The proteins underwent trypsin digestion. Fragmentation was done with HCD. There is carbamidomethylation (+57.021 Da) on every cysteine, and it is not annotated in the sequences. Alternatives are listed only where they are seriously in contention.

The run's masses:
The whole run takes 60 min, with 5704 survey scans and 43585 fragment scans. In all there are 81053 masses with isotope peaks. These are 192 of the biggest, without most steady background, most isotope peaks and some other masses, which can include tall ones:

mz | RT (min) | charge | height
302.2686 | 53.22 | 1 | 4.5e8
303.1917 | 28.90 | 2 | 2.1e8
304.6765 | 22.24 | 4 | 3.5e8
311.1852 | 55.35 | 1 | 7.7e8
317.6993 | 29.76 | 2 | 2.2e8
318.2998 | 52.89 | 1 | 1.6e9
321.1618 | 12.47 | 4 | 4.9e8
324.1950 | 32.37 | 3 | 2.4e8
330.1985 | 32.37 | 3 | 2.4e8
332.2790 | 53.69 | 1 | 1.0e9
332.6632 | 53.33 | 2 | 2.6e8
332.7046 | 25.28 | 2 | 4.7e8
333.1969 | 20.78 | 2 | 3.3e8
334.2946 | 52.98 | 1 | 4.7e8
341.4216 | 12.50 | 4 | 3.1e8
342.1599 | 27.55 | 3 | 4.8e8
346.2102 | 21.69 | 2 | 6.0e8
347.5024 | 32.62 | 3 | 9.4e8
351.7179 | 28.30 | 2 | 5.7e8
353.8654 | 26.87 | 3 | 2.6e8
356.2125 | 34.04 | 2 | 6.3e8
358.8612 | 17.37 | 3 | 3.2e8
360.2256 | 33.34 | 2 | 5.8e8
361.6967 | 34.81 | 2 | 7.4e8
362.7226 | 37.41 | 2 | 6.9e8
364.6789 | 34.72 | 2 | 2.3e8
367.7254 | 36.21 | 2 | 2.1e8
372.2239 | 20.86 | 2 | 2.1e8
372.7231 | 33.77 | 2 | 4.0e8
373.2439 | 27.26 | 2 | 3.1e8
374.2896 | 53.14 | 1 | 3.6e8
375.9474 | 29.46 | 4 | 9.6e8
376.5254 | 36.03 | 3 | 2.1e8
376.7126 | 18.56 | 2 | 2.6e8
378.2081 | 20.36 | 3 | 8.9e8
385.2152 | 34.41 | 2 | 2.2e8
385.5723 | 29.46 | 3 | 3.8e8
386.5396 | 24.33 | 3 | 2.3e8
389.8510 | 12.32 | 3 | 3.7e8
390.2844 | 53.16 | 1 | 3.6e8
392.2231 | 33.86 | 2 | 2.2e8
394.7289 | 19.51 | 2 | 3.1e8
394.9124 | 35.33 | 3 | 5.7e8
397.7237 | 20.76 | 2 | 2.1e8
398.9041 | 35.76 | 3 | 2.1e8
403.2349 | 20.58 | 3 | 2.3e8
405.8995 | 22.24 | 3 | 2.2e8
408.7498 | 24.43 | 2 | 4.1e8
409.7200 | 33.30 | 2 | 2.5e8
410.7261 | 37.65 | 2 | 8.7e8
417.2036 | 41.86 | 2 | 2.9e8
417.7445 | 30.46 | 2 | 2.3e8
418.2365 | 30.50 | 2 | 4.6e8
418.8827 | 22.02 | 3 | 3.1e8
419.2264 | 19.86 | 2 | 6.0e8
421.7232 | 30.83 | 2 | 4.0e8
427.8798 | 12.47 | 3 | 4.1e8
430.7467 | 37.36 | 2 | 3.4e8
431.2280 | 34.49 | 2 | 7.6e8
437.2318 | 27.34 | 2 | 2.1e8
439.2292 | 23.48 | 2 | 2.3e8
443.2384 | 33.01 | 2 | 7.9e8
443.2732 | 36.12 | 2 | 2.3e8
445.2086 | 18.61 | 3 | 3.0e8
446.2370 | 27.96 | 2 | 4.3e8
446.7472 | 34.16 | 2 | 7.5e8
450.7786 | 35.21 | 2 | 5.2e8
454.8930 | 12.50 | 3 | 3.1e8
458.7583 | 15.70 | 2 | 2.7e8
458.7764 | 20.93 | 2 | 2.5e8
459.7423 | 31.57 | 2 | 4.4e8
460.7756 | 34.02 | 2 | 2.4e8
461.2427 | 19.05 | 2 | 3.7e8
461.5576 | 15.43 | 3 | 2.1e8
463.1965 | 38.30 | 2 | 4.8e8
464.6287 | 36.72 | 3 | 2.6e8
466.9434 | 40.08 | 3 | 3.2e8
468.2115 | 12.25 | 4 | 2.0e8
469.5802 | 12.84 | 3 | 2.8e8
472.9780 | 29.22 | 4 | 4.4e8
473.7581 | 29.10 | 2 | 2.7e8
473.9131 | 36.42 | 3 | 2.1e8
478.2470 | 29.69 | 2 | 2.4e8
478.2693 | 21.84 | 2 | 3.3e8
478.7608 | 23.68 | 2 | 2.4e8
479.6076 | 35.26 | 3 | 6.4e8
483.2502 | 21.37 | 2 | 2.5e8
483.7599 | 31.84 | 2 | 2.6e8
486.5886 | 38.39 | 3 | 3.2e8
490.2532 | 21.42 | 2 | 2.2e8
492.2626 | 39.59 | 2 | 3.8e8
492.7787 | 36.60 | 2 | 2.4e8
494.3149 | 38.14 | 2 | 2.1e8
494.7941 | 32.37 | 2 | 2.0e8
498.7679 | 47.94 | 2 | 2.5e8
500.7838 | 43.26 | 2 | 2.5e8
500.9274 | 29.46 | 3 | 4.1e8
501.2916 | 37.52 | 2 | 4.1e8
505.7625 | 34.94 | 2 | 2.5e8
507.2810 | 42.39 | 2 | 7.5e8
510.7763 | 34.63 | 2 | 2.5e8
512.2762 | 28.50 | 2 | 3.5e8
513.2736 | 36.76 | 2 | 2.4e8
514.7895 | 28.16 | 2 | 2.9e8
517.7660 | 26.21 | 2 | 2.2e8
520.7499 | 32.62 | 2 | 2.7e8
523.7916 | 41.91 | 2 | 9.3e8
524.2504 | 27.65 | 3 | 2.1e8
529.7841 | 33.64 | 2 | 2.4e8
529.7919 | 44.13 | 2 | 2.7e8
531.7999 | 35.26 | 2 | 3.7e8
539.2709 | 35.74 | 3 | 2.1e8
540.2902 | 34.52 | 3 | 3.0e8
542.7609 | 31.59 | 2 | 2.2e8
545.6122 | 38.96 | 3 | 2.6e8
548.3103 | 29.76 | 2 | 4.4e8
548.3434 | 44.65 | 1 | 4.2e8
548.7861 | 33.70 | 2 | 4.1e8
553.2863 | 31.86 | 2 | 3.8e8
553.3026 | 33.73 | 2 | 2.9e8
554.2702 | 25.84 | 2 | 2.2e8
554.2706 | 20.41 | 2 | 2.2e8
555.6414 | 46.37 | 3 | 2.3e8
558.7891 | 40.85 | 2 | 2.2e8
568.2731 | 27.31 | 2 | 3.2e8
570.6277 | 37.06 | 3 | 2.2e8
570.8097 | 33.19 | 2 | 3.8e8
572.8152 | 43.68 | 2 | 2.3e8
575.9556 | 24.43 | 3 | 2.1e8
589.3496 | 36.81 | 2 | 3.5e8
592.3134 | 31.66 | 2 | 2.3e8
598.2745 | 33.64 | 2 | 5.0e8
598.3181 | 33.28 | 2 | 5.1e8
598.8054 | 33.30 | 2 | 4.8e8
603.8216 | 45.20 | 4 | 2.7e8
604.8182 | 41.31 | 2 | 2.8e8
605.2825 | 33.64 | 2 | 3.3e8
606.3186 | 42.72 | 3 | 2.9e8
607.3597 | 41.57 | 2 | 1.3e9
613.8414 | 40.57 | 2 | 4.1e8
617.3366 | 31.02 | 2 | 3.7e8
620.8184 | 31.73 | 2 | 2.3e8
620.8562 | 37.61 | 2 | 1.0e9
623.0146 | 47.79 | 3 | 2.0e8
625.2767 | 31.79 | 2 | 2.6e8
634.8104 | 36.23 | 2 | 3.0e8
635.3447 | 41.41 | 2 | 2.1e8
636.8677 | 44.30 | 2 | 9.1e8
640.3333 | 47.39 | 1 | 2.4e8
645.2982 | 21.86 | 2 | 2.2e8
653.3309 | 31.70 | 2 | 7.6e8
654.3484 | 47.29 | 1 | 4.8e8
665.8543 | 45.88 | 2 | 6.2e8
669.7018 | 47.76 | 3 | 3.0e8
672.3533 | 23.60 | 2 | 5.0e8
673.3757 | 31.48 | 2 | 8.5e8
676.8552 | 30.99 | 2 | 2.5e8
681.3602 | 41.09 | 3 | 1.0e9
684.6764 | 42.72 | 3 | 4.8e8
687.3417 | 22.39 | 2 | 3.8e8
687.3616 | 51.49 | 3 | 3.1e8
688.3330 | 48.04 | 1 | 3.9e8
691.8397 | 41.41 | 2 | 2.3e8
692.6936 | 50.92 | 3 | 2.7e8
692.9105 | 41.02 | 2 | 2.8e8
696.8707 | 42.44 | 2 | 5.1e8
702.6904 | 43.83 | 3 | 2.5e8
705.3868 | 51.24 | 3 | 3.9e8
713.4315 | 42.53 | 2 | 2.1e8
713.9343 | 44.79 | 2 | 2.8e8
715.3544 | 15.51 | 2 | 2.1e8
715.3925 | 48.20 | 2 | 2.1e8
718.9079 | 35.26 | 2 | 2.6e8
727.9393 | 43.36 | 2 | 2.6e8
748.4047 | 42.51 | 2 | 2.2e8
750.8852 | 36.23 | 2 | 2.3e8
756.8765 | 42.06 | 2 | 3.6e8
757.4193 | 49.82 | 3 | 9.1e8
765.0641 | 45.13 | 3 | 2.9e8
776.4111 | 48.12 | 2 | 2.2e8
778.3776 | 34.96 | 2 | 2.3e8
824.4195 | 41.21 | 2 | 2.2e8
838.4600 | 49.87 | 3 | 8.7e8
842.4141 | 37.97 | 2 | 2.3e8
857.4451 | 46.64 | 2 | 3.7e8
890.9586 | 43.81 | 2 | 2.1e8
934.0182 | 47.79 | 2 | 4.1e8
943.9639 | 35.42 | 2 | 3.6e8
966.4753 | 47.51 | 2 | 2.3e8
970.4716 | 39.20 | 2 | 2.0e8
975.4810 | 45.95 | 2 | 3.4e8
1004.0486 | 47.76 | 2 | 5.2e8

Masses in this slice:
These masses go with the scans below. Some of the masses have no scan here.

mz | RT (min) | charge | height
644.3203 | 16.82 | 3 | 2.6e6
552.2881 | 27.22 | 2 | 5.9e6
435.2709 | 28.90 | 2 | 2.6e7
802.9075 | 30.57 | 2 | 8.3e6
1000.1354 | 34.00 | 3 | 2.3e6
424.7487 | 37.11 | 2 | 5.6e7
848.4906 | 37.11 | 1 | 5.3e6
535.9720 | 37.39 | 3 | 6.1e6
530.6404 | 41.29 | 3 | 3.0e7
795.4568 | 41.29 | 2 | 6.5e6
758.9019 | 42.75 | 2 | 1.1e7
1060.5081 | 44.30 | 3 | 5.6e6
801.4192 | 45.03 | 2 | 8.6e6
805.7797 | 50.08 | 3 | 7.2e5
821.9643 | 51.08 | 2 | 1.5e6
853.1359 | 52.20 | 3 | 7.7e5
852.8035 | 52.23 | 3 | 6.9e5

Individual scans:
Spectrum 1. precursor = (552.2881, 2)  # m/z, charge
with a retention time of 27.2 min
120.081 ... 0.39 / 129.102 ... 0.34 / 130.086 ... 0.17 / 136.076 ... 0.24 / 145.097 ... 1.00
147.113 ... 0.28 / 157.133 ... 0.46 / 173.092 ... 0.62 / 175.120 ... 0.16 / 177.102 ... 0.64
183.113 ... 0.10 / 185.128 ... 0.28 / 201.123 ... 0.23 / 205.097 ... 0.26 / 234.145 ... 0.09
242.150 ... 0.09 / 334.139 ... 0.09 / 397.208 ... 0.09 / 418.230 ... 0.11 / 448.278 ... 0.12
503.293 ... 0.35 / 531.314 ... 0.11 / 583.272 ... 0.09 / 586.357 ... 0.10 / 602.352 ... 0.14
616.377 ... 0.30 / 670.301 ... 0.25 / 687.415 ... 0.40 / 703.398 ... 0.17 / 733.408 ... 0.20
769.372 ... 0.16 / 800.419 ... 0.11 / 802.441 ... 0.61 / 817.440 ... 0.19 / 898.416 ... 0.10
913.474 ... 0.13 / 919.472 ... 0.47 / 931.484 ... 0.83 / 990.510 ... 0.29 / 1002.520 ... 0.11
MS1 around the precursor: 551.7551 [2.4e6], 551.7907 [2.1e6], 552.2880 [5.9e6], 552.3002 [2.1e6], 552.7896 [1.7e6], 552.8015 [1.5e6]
Ion assignments: 175.120 = y1 | 503.293 = y4 | 616.377 = y5 | 687.415 = y6 | 802.441 = y7 | 931.484 = y8 | 1002.520 = y9 | 173.092 = b2 | 913.474 = y8-H2O | 583.272 = b6-H2O | 145.097 = a2 | 157.133 = internal-AI-CO | 185.128 = internal-AI
Top hit: TAEDAINTLR
Confidence: confident, 99%
Other possibilities: none close

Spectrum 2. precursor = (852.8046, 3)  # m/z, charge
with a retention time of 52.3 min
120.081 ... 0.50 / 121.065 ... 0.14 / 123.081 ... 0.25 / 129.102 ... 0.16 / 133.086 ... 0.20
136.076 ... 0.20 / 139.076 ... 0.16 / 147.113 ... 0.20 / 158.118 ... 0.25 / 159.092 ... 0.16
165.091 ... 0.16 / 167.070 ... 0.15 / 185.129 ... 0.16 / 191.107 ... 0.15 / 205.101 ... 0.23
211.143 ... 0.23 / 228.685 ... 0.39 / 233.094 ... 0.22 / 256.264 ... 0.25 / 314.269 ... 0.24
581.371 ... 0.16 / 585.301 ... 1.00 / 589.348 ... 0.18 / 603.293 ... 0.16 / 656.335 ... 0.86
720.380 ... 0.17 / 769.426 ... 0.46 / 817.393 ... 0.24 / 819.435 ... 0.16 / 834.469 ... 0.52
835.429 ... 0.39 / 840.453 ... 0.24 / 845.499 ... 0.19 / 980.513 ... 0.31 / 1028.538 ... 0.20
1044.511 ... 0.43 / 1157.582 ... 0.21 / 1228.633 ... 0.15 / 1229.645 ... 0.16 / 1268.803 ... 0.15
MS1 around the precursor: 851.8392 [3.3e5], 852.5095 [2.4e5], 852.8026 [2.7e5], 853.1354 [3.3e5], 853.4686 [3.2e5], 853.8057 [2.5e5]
Ion assignments: 585.301 = y5 | 656.335 = y6 | 769.426 = y7 | 840.453 = y8 | 1044.511 = y10 | 1157.582 = y11 | 1228.633 = y12 | 233.094 = b2 | 720.380 = b7 | 819.435 = b8 | 980.513 = y10-CH4SO | 603.293 = b6-H2O | 205.101 = a2 | 185.129 = internal-IA | 120.081 = imm. F | 1229.645 = y12 isotope
Top hit: TMFGIAVVPSVLLALGM[+15.9949]AIAPESPR
Confidence: probable, 90%
Other possibilities: none close

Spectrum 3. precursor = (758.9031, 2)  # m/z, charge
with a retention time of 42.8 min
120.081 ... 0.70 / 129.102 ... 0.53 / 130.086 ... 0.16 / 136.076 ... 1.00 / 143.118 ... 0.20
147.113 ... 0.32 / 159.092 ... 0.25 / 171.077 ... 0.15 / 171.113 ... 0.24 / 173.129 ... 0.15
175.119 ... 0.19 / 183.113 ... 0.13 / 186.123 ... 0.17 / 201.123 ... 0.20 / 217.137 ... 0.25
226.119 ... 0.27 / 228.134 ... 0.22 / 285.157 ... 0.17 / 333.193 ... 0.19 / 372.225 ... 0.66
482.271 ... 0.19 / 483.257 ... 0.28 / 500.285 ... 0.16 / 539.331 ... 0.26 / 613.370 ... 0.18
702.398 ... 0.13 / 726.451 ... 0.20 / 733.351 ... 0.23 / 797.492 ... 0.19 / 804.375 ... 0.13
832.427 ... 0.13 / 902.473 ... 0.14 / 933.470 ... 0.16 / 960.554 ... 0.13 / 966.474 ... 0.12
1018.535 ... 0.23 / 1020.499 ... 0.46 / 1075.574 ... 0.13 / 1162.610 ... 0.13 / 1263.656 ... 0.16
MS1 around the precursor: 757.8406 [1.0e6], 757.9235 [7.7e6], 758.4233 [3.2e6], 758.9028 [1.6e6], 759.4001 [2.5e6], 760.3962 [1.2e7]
Ion assignments: 147.113 = y1 | 333.193 = y2 | 733.351 = y6 | 832.427 = y7 | 933.470 = y8 | 1020.499 = y9 | 171.113 = b2 | 129.102 = y1-H2O | 130.086 = y1-NH3 | 143.118 = a2 | 285.157 = internal-GLN | 159.092 = imm. W
Top hit: IGLNVSTVGDLDWK
Confidence: confident, 99%
Other possibilities: none close

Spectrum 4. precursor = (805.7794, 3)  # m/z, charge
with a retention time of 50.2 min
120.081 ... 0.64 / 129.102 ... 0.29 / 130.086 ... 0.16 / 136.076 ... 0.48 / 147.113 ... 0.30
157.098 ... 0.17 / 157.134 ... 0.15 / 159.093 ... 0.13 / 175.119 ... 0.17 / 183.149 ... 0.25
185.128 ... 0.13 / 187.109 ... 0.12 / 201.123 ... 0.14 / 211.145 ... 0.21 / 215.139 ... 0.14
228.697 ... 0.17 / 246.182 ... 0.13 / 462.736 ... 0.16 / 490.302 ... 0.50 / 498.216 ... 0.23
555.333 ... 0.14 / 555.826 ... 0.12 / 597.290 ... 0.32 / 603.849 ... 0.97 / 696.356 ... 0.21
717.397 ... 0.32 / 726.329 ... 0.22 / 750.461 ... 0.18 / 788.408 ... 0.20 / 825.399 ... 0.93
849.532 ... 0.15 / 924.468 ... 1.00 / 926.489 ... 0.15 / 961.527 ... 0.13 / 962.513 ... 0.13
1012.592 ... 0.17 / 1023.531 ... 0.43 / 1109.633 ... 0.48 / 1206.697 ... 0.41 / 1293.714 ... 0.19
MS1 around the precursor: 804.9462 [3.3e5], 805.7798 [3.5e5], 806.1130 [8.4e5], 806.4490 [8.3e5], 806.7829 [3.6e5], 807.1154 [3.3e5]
Ion assignments: 147.113 = y1 | 246.182 = y2 | 490.302 = y4 | 750.461 = y6 | 849.532 = y7 | 1012.592 = y8 | 1109.633 = y9 | 555.333 = y9 2+ | 1206.697 = y10 | 603.849 = y10 2+ | 1293.714 = y11 | 498.216 = b5 | 597.290 = b6 | 696.356 = b7 | 825.399 = b8 | 924.468 = b9 | 1023.531 = b10 | 129.102 = y1-H2O | 130.086 = y1-NH3 | 183.149 = internal-LP-CO | 187.109 = internal-VS | 211.145 = internal-LP | 717.397 = internal-PPYVFL | 120.081 = imm. F | 136.076 = imm. Y
Top hit: VPGEDVVEVVVSPPYVFLPFVK
Confidence: confident, 99%
Other possibilities: none close

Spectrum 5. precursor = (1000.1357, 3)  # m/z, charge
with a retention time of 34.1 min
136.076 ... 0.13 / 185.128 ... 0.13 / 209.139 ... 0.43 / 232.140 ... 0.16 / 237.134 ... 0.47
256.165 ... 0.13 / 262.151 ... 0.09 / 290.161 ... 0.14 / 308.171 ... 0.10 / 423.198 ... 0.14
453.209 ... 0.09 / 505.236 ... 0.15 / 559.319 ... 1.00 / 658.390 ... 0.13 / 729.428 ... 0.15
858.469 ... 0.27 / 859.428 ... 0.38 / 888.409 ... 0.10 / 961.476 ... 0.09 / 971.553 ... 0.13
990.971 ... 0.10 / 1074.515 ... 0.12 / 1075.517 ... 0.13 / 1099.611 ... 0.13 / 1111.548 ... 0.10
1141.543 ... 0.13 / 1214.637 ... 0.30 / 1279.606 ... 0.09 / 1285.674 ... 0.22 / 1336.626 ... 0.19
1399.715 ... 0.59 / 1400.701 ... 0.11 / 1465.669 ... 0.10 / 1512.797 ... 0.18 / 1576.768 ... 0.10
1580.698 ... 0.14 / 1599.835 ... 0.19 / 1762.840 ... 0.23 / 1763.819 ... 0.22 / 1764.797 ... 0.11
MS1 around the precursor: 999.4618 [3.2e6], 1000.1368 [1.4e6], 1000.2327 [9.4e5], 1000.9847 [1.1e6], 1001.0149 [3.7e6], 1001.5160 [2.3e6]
Ion assignments: 1141.543 = y10 | 136.076 = imm. Y
Top hit: VNAAGNNMGNNDATVTALQSTNNLTYSNK with an M+1 precursor
Confidence: unlikely, 30%
Other possibilities: none close

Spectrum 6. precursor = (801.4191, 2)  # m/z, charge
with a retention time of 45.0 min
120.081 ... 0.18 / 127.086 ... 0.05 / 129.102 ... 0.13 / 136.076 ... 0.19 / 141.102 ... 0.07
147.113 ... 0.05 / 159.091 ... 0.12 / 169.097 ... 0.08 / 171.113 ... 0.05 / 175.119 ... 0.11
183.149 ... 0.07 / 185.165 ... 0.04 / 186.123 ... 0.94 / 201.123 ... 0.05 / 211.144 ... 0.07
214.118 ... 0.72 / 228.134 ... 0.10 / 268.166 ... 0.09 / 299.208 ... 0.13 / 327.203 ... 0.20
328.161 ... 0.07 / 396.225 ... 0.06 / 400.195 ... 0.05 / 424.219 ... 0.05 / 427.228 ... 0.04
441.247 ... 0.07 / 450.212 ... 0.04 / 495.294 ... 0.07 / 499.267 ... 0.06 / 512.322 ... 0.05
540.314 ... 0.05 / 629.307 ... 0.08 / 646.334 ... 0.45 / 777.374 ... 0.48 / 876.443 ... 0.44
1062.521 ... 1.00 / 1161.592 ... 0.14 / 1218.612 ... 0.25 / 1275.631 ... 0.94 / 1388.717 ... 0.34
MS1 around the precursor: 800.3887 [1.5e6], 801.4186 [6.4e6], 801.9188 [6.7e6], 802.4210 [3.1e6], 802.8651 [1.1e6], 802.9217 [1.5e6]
Ion assignments: 175.119 = y1 | 450.212 = y4 | 646.334 = y6 | 777.374 = y7 | 876.443 = y8 | 1062.521 = y9 | 1161.592 = y10 | 1218.612 = y11 | 1275.631 = y12 | 1388.717 = y13 | 214.118 = b2 | 327.203 = b3 | 441.247 = b5 | 540.314 = b6 | 629.307 = y6-NH3 | 424.219 = b5-NH3 | 186.123 = a2 | 299.208 = a3 | 512.322 = a6 | 171.113 = internal-IG | 228.134 = internal-IGG | 400.195 = internal-GGVW | 159.091 = imm. W
Top hit: NVIGGVWVMPVSGMR
Confidence: confident, 99%
Other possibilities: none close

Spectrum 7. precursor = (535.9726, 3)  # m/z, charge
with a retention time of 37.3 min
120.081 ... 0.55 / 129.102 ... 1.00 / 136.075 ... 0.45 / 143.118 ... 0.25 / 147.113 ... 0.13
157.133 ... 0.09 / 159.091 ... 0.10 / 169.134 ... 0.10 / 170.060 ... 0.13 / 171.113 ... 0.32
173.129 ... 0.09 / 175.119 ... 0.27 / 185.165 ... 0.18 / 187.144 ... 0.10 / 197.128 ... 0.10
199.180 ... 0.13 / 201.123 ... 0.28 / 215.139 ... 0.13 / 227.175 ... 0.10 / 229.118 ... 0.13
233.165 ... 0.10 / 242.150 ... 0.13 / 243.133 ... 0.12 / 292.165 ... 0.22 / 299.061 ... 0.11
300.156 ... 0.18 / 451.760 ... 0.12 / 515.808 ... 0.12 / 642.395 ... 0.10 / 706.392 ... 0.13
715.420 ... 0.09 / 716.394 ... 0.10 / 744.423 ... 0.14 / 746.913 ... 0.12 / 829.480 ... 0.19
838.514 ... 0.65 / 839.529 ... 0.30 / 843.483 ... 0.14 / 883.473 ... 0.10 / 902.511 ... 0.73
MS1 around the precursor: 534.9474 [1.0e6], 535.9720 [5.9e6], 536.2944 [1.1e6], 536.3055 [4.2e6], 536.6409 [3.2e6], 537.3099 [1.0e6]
Ion assignments: 175.119 = y1 | 706.392 = y6 | 902.511 = y8 | 451.760 = y8 2+ | 515.808 = y9 2+ | 746.913 = y13 2+ | 171.113 = b2 | 716.394 = b13 2+ | 642.395 = y6-CH4SO | 838.514 = y8-CH4SO | 143.118 = a2 | 300.156 = internal-GLE | 136.075 = imm. Y
Top hit: LGLEYKPVSM[+15.9949]LALR
Confidence: probable, 90%
Other possibilities: none close

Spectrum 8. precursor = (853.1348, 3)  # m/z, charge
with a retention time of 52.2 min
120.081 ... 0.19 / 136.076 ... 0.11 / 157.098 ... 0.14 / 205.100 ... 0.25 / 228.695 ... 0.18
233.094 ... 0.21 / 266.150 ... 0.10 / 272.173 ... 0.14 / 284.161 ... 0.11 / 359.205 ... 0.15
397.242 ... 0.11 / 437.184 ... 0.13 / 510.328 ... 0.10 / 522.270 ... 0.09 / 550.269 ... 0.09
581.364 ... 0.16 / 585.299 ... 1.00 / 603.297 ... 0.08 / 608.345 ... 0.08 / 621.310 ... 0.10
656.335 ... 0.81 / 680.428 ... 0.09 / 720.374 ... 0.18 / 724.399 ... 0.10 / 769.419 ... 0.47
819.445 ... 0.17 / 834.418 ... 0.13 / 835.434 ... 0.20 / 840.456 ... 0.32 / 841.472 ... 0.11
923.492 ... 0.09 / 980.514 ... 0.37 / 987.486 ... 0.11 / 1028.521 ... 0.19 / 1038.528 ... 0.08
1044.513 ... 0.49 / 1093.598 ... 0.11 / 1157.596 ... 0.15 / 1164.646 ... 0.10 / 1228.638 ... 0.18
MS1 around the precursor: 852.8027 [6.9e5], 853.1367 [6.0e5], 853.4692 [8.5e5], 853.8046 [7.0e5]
Ion assignments: 272.173 = y2 | 359.205 = y3 | 585.299 = y5 | 656.335 = y6 | 769.419 = y7 | 840.456 = y8 | 987.486 = y9 | 1044.513 = y10 | 1157.596 = y11 | 1228.638 = y12 | 233.094 = b2 | 437.184 = b4 | 550.269 = b5 | 621.310 = b6 | 720.374 = b7 | 819.445 = b8 | 923.492 = y9-CH4SO | 980.514 = y10-CH4SO | 1093.598 = y11-CH4SO | 603.297 = b6-H2O | 205.100 = a2 | 522.270 = a5 | 266.150 = internal-VPS-H2O | 284.161 = internal-VPS | 397.242 = internal-PSVL | 510.328 = internal-PSVLL | 581.364 = internal-PSVLLA | 120.081 = imm. F
Top hit: TMFGIAVVPSVLLALGM[+15.9949]AIAPESPR with an M+1 precursor
Confidence: confident, 99%
Other possibilities: none close

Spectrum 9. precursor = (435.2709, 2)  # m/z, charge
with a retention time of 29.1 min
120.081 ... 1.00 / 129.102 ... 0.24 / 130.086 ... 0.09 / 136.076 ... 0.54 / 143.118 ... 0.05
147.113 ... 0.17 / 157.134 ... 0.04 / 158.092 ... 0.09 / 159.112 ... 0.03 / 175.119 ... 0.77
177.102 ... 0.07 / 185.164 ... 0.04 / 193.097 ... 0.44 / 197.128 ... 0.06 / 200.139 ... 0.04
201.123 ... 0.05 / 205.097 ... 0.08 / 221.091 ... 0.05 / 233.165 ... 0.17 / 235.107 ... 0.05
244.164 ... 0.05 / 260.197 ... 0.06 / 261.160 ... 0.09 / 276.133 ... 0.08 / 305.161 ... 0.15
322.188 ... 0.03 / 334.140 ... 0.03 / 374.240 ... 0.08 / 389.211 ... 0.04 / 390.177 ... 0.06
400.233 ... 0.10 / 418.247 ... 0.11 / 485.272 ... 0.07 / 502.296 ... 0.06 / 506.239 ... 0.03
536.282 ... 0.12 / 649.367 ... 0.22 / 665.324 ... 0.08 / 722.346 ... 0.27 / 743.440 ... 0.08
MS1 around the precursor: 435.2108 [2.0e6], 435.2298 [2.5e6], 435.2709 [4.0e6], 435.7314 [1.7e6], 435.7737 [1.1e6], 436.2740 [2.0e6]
Ion assignments: no ion series assigned
Top hit: none found

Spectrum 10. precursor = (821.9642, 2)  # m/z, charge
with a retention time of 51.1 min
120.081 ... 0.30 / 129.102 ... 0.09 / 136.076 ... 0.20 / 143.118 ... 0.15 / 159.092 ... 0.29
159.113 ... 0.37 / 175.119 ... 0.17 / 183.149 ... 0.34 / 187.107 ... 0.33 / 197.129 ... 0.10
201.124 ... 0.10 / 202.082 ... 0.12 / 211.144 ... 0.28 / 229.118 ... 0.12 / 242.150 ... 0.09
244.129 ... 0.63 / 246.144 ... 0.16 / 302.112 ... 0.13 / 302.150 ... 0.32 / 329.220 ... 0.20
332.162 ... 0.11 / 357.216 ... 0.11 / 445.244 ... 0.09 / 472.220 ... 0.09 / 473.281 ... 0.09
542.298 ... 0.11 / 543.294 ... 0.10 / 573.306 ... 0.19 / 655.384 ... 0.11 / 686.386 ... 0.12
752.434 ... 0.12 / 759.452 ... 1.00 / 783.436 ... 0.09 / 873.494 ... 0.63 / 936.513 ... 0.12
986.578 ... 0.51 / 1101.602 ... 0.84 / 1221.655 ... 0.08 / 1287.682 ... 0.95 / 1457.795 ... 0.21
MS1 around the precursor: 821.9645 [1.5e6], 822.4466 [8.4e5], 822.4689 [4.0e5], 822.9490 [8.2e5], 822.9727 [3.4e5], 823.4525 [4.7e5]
Ion assignments: 246.144 = y2 | 302.150 = b3 | 229.118 = y2-NH3 | 120.081 = imm. F | 136.076 = imm. Y
Top hit: GFPLPLPAYIQLSNL
Confidence: unlikely, 35%
Other possibilities: none close

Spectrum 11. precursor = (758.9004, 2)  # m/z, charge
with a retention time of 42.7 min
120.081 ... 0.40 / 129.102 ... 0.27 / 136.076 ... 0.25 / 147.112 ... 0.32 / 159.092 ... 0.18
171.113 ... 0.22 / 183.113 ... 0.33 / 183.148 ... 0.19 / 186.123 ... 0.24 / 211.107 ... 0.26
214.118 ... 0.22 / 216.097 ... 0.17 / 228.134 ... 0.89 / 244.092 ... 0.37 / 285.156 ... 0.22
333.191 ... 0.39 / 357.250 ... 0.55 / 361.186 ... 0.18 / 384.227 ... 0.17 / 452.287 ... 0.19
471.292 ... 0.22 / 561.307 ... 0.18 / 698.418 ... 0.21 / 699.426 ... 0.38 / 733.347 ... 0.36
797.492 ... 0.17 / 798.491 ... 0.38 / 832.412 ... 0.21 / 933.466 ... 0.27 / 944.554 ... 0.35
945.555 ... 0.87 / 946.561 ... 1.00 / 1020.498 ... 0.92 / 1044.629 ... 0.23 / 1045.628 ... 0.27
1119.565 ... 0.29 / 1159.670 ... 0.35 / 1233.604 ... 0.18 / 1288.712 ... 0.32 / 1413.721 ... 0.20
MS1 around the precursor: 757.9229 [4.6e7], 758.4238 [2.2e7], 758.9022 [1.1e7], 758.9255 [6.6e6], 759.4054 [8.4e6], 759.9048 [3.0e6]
The same precursor as scan 3 and at about the same time. Shared peaks include that scan's b2, y1, y2, y6, y7, y8 and y9.
Ion assignments: 147.112 = y1 | 333.191 = y2 | 561.307 = y4 | 733.347 = y6 | 832.412 = y7 | 933.466 = y8 | 1020.498 = y9 | 1119.565 = y10 | 1233.604 = y11 | 171.113 = b2 | 129.102 = y1-H2O | 285.156 = internal-GLN | 159.092 = imm. W
Top hit: IGLNVSTVGDLDWK
Confidence: confident, 99%
Other possibilities: none close

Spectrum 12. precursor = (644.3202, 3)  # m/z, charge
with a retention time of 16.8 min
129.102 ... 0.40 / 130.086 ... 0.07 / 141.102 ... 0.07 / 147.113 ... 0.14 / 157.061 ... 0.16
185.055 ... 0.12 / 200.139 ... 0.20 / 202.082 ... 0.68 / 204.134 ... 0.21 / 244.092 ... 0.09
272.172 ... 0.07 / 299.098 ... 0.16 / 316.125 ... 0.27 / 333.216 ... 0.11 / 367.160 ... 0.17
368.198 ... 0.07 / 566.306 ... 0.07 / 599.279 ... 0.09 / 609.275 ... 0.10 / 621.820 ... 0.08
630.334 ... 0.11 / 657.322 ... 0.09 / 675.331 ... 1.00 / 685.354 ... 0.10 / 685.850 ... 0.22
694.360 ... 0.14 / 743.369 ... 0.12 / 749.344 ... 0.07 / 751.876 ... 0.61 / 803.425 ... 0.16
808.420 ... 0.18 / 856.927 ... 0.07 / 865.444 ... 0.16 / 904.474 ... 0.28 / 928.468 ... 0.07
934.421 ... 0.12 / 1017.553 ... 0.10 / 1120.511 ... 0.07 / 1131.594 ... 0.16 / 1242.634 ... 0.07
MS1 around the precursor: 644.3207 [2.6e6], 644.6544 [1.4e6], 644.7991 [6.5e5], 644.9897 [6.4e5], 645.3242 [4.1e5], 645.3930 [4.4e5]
Ion assignments: 147.113 = y1 | 204.134 = y2 | 675.331 = y7 | 803.425 = y8 | 904.474 = y9 | 1017.553 = y10 | 1131.594 = y11 | 566.306 = y11 2+ | 630.334 = y12 2+ | 694.360 = y13 2+ | 751.876 = y14 2+ | 808.420 = y15 2+ | 865.444 = y16 2+ | 202.082 = b2 | 316.125 = b3 | 129.102 = y1-H2O | 130.086 = y1-NH3 | 657.322 = y7-H2O | 1242.634 = y12-NH3 | 621.820 = y12-NH3 2+ | 685.354 = y13-H2O 2+ | 685.850 = y13-NH3 2+ | 743.369 = y14-NH3 2+ | 856.927 = y16-NH3 2+ | 185.055 = b2-NH3 | 299.098 = b3-NH3 | 244.092 = internal-DQ
Top hit: SNNIDQQNLTKPGTSEGK
Confidence: confident, 99%
Other possibilities: none close

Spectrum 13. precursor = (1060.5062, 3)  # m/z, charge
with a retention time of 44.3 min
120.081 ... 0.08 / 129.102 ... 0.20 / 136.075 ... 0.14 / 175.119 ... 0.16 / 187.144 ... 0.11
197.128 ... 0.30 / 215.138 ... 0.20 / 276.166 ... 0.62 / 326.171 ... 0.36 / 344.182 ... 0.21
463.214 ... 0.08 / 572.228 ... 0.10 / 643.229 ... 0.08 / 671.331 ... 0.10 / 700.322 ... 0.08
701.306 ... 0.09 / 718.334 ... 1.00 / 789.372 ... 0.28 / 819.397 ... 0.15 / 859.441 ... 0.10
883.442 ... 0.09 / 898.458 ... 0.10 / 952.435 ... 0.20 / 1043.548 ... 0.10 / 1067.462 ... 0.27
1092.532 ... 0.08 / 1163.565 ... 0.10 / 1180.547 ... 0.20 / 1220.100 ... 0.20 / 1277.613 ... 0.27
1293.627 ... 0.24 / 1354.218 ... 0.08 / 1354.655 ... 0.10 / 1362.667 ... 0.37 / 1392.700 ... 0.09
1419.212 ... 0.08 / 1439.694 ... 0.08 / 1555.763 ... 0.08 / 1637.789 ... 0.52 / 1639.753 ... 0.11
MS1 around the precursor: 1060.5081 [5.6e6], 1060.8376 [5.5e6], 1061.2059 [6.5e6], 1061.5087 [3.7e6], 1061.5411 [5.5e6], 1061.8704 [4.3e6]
Ion assignments: 463.214 = y4 | 718.334 = y7 | 789.372 = y8 | 952.435 = y9 | 1067.462 = y10 | 1180.547 = y11 | 1293.627 = y12 | 1392.700 = y13 | 1555.763 = y14 | 129.102 = y1-H2O | 700.322 = y7-H2O | 701.306 = y7-NH3 | 643.229 = b6-NH3 | 572.228 = internal-PGTSND | 120.081 = imm. F | 136.075 = imm. Y
Top hit: SSQNNEAYLFINDKYVLLDYAPGTSNDK
Confidence: probable, 90%
Other possibilities: none close

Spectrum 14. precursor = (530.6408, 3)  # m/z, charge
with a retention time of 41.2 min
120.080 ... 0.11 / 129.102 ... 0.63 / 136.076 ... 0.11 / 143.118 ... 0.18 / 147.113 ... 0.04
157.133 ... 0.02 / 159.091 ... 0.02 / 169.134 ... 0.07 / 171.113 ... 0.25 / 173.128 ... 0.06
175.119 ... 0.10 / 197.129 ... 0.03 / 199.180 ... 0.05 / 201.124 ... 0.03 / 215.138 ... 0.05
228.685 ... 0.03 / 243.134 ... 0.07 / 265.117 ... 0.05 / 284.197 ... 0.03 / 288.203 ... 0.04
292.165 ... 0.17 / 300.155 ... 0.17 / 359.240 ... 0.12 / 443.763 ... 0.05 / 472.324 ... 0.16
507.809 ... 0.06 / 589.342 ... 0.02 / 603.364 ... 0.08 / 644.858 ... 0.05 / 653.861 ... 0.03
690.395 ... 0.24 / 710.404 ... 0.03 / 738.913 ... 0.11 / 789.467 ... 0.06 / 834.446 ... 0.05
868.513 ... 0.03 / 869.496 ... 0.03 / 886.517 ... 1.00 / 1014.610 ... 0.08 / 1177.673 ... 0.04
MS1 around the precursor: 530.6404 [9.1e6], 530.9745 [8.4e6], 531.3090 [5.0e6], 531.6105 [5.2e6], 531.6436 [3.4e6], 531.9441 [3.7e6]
Against scan 7, the neutral mass is about 16.00 Da lighter. The peaks in common include scan 7's b2 and y1. Shifted by that mass, divided by the ion's charge: scan 7's y6 to 690.395, y8 to 886.517, y8 2+ to 443.763, y9 2+ to 507.809, y13 2+ to 738.913.
Ion assignments: 175.119 = y1 | 288.203 = y2 | 359.240 = y3 | 472.324 = y4 | 603.364 = y5 | 690.395 = y6 | 789.467 = y7 | 886.517 = y8 | 443.763 = y8 2+ | 1014.610 = y9 | 507.809 = y9 2+ | 1177.673 = y10 | 589.342 = y10 2+ | 653.861 = y11 2+ | 710.404 = y12 2+ | 738.913 = y13 2+ | 171.113 = b2 | 284.197 = b3 | 868.513 = y8-H2O | 869.496 = y8-NH3 | 644.858 = y11-H2O 2+ | 143.118 = a2 | 169.134 = internal-PV-CO | 197.129 = internal-PV | 215.138 = internal-LE-CO | 243.134 = internal-LE | 292.165 = internal-YK | 300.155 = internal-GLE | 136.076 = imm. Y
Top hit: LGLEYKPVSMLALR
Confidence: confident, 99%
Other possibilities: none close

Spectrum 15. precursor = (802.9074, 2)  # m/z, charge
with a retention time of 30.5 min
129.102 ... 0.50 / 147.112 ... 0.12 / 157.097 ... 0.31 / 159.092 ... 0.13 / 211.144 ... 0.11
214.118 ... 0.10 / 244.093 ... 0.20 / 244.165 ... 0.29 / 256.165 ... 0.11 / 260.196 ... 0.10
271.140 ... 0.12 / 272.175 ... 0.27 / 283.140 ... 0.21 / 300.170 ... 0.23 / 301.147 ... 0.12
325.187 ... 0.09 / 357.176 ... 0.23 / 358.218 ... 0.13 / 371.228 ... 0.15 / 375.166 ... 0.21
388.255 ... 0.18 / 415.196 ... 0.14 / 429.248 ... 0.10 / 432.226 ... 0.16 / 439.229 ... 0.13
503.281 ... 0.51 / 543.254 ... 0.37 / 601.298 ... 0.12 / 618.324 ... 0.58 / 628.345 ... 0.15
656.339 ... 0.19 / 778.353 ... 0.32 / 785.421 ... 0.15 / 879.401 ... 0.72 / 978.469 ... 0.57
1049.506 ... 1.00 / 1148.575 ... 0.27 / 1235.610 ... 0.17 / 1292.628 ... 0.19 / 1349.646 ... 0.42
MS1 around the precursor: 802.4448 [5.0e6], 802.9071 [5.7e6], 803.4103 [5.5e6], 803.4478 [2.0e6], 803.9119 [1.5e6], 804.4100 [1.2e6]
Ion assignments: 147.112 = y1 | 244.165 = y2 | 618.324 = y5 | 778.353 = y6 | 879.401 = y7 | 978.469 = y8 | 1049.506 = y9 | 1148.575 = y10 | 1235.610 = y11 | 1292.628 = y12 | 1349.646 = y13 | 157.097 = b2 | 256.165 = b3 | 601.298 = y5-NH3 | 439.229 = b6-H2O | 129.102 = a2 | 214.118 = internal-VGG | 371.228 = internal-VAVT | 375.166 = internal-PYN
Top hit: GVVGGSVAVTCPYNPK
Confidence: confident, 99%
Other possibilities: none close

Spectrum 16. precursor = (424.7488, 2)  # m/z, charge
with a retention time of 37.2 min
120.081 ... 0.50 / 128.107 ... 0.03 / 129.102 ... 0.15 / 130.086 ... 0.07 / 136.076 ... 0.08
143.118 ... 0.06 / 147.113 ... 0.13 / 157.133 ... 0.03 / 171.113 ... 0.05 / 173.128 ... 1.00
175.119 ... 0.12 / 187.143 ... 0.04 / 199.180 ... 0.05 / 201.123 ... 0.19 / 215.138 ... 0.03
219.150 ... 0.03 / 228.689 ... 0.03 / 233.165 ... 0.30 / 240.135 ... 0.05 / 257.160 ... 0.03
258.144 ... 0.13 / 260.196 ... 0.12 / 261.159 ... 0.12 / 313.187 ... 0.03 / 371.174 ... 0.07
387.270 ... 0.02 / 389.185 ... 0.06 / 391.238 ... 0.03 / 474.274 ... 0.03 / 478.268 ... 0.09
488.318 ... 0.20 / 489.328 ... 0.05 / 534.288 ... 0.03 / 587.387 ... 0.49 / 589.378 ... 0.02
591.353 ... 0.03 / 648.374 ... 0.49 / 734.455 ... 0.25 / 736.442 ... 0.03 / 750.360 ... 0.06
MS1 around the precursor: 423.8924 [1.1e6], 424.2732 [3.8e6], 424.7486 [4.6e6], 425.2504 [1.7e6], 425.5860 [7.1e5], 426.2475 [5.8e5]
Ion assignments: 147.113 = y1 | 260.196 = y2 | 391.238 = y3 | 478.268 = y4 | 591.353 = y5 | 648.374 = y6 | 201.123 = b2 | 258.144 = b3 | 129.102 = y1-H2O | 130.086 = y1-NH3 | 240.135 = b3-H2O | 173.128 = a2 | 143.118 = internal-LG-CO | 171.113 = internal-LG | 389.185 = internal-GLSM
Top hit: SLGLSMLK
Confidence: confident, 99%
Other possibilities: none close

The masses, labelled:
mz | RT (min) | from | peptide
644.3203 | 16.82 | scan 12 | SNNIDQQNLTKPGTSEGK
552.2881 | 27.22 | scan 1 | TAEDAINTLR
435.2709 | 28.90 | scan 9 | unlabelled
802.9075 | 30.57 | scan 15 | GVVGGSVAVTCPYNPK
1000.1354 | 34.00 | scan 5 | VNAAGNNMGNNDATVTALQSTNNLTYSNK with an M+1 precursor (only a guess)
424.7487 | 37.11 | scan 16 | SLGLSMLK
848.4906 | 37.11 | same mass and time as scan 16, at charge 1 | SLGLSMLK
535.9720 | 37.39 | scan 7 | LGLEYKPVSM[+15.9949]LALR
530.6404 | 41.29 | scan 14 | LGLEYKPVSMLALR
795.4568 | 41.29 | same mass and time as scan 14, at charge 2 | LGLEYKPVSMLALR
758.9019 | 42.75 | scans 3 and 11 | IGLNVSTVGDLDWK
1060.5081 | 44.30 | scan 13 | SSQNNEAYLFINDKYVLLDYAPGTSNDK
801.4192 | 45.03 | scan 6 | NVIGGVWVMPVSGMR
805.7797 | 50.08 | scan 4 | VPGEDVVEVVVSPPYVFLPFVK
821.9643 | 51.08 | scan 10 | GFPLPLPAYIQLSNL (only a guess)
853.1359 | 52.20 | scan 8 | TMFGIAVVPSVLLALGM[+15.9949]AIAPESPR with an M+1 precursor
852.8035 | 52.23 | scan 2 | TMFGIAVVPSVLLALGM[+15.9949]AIAPESPR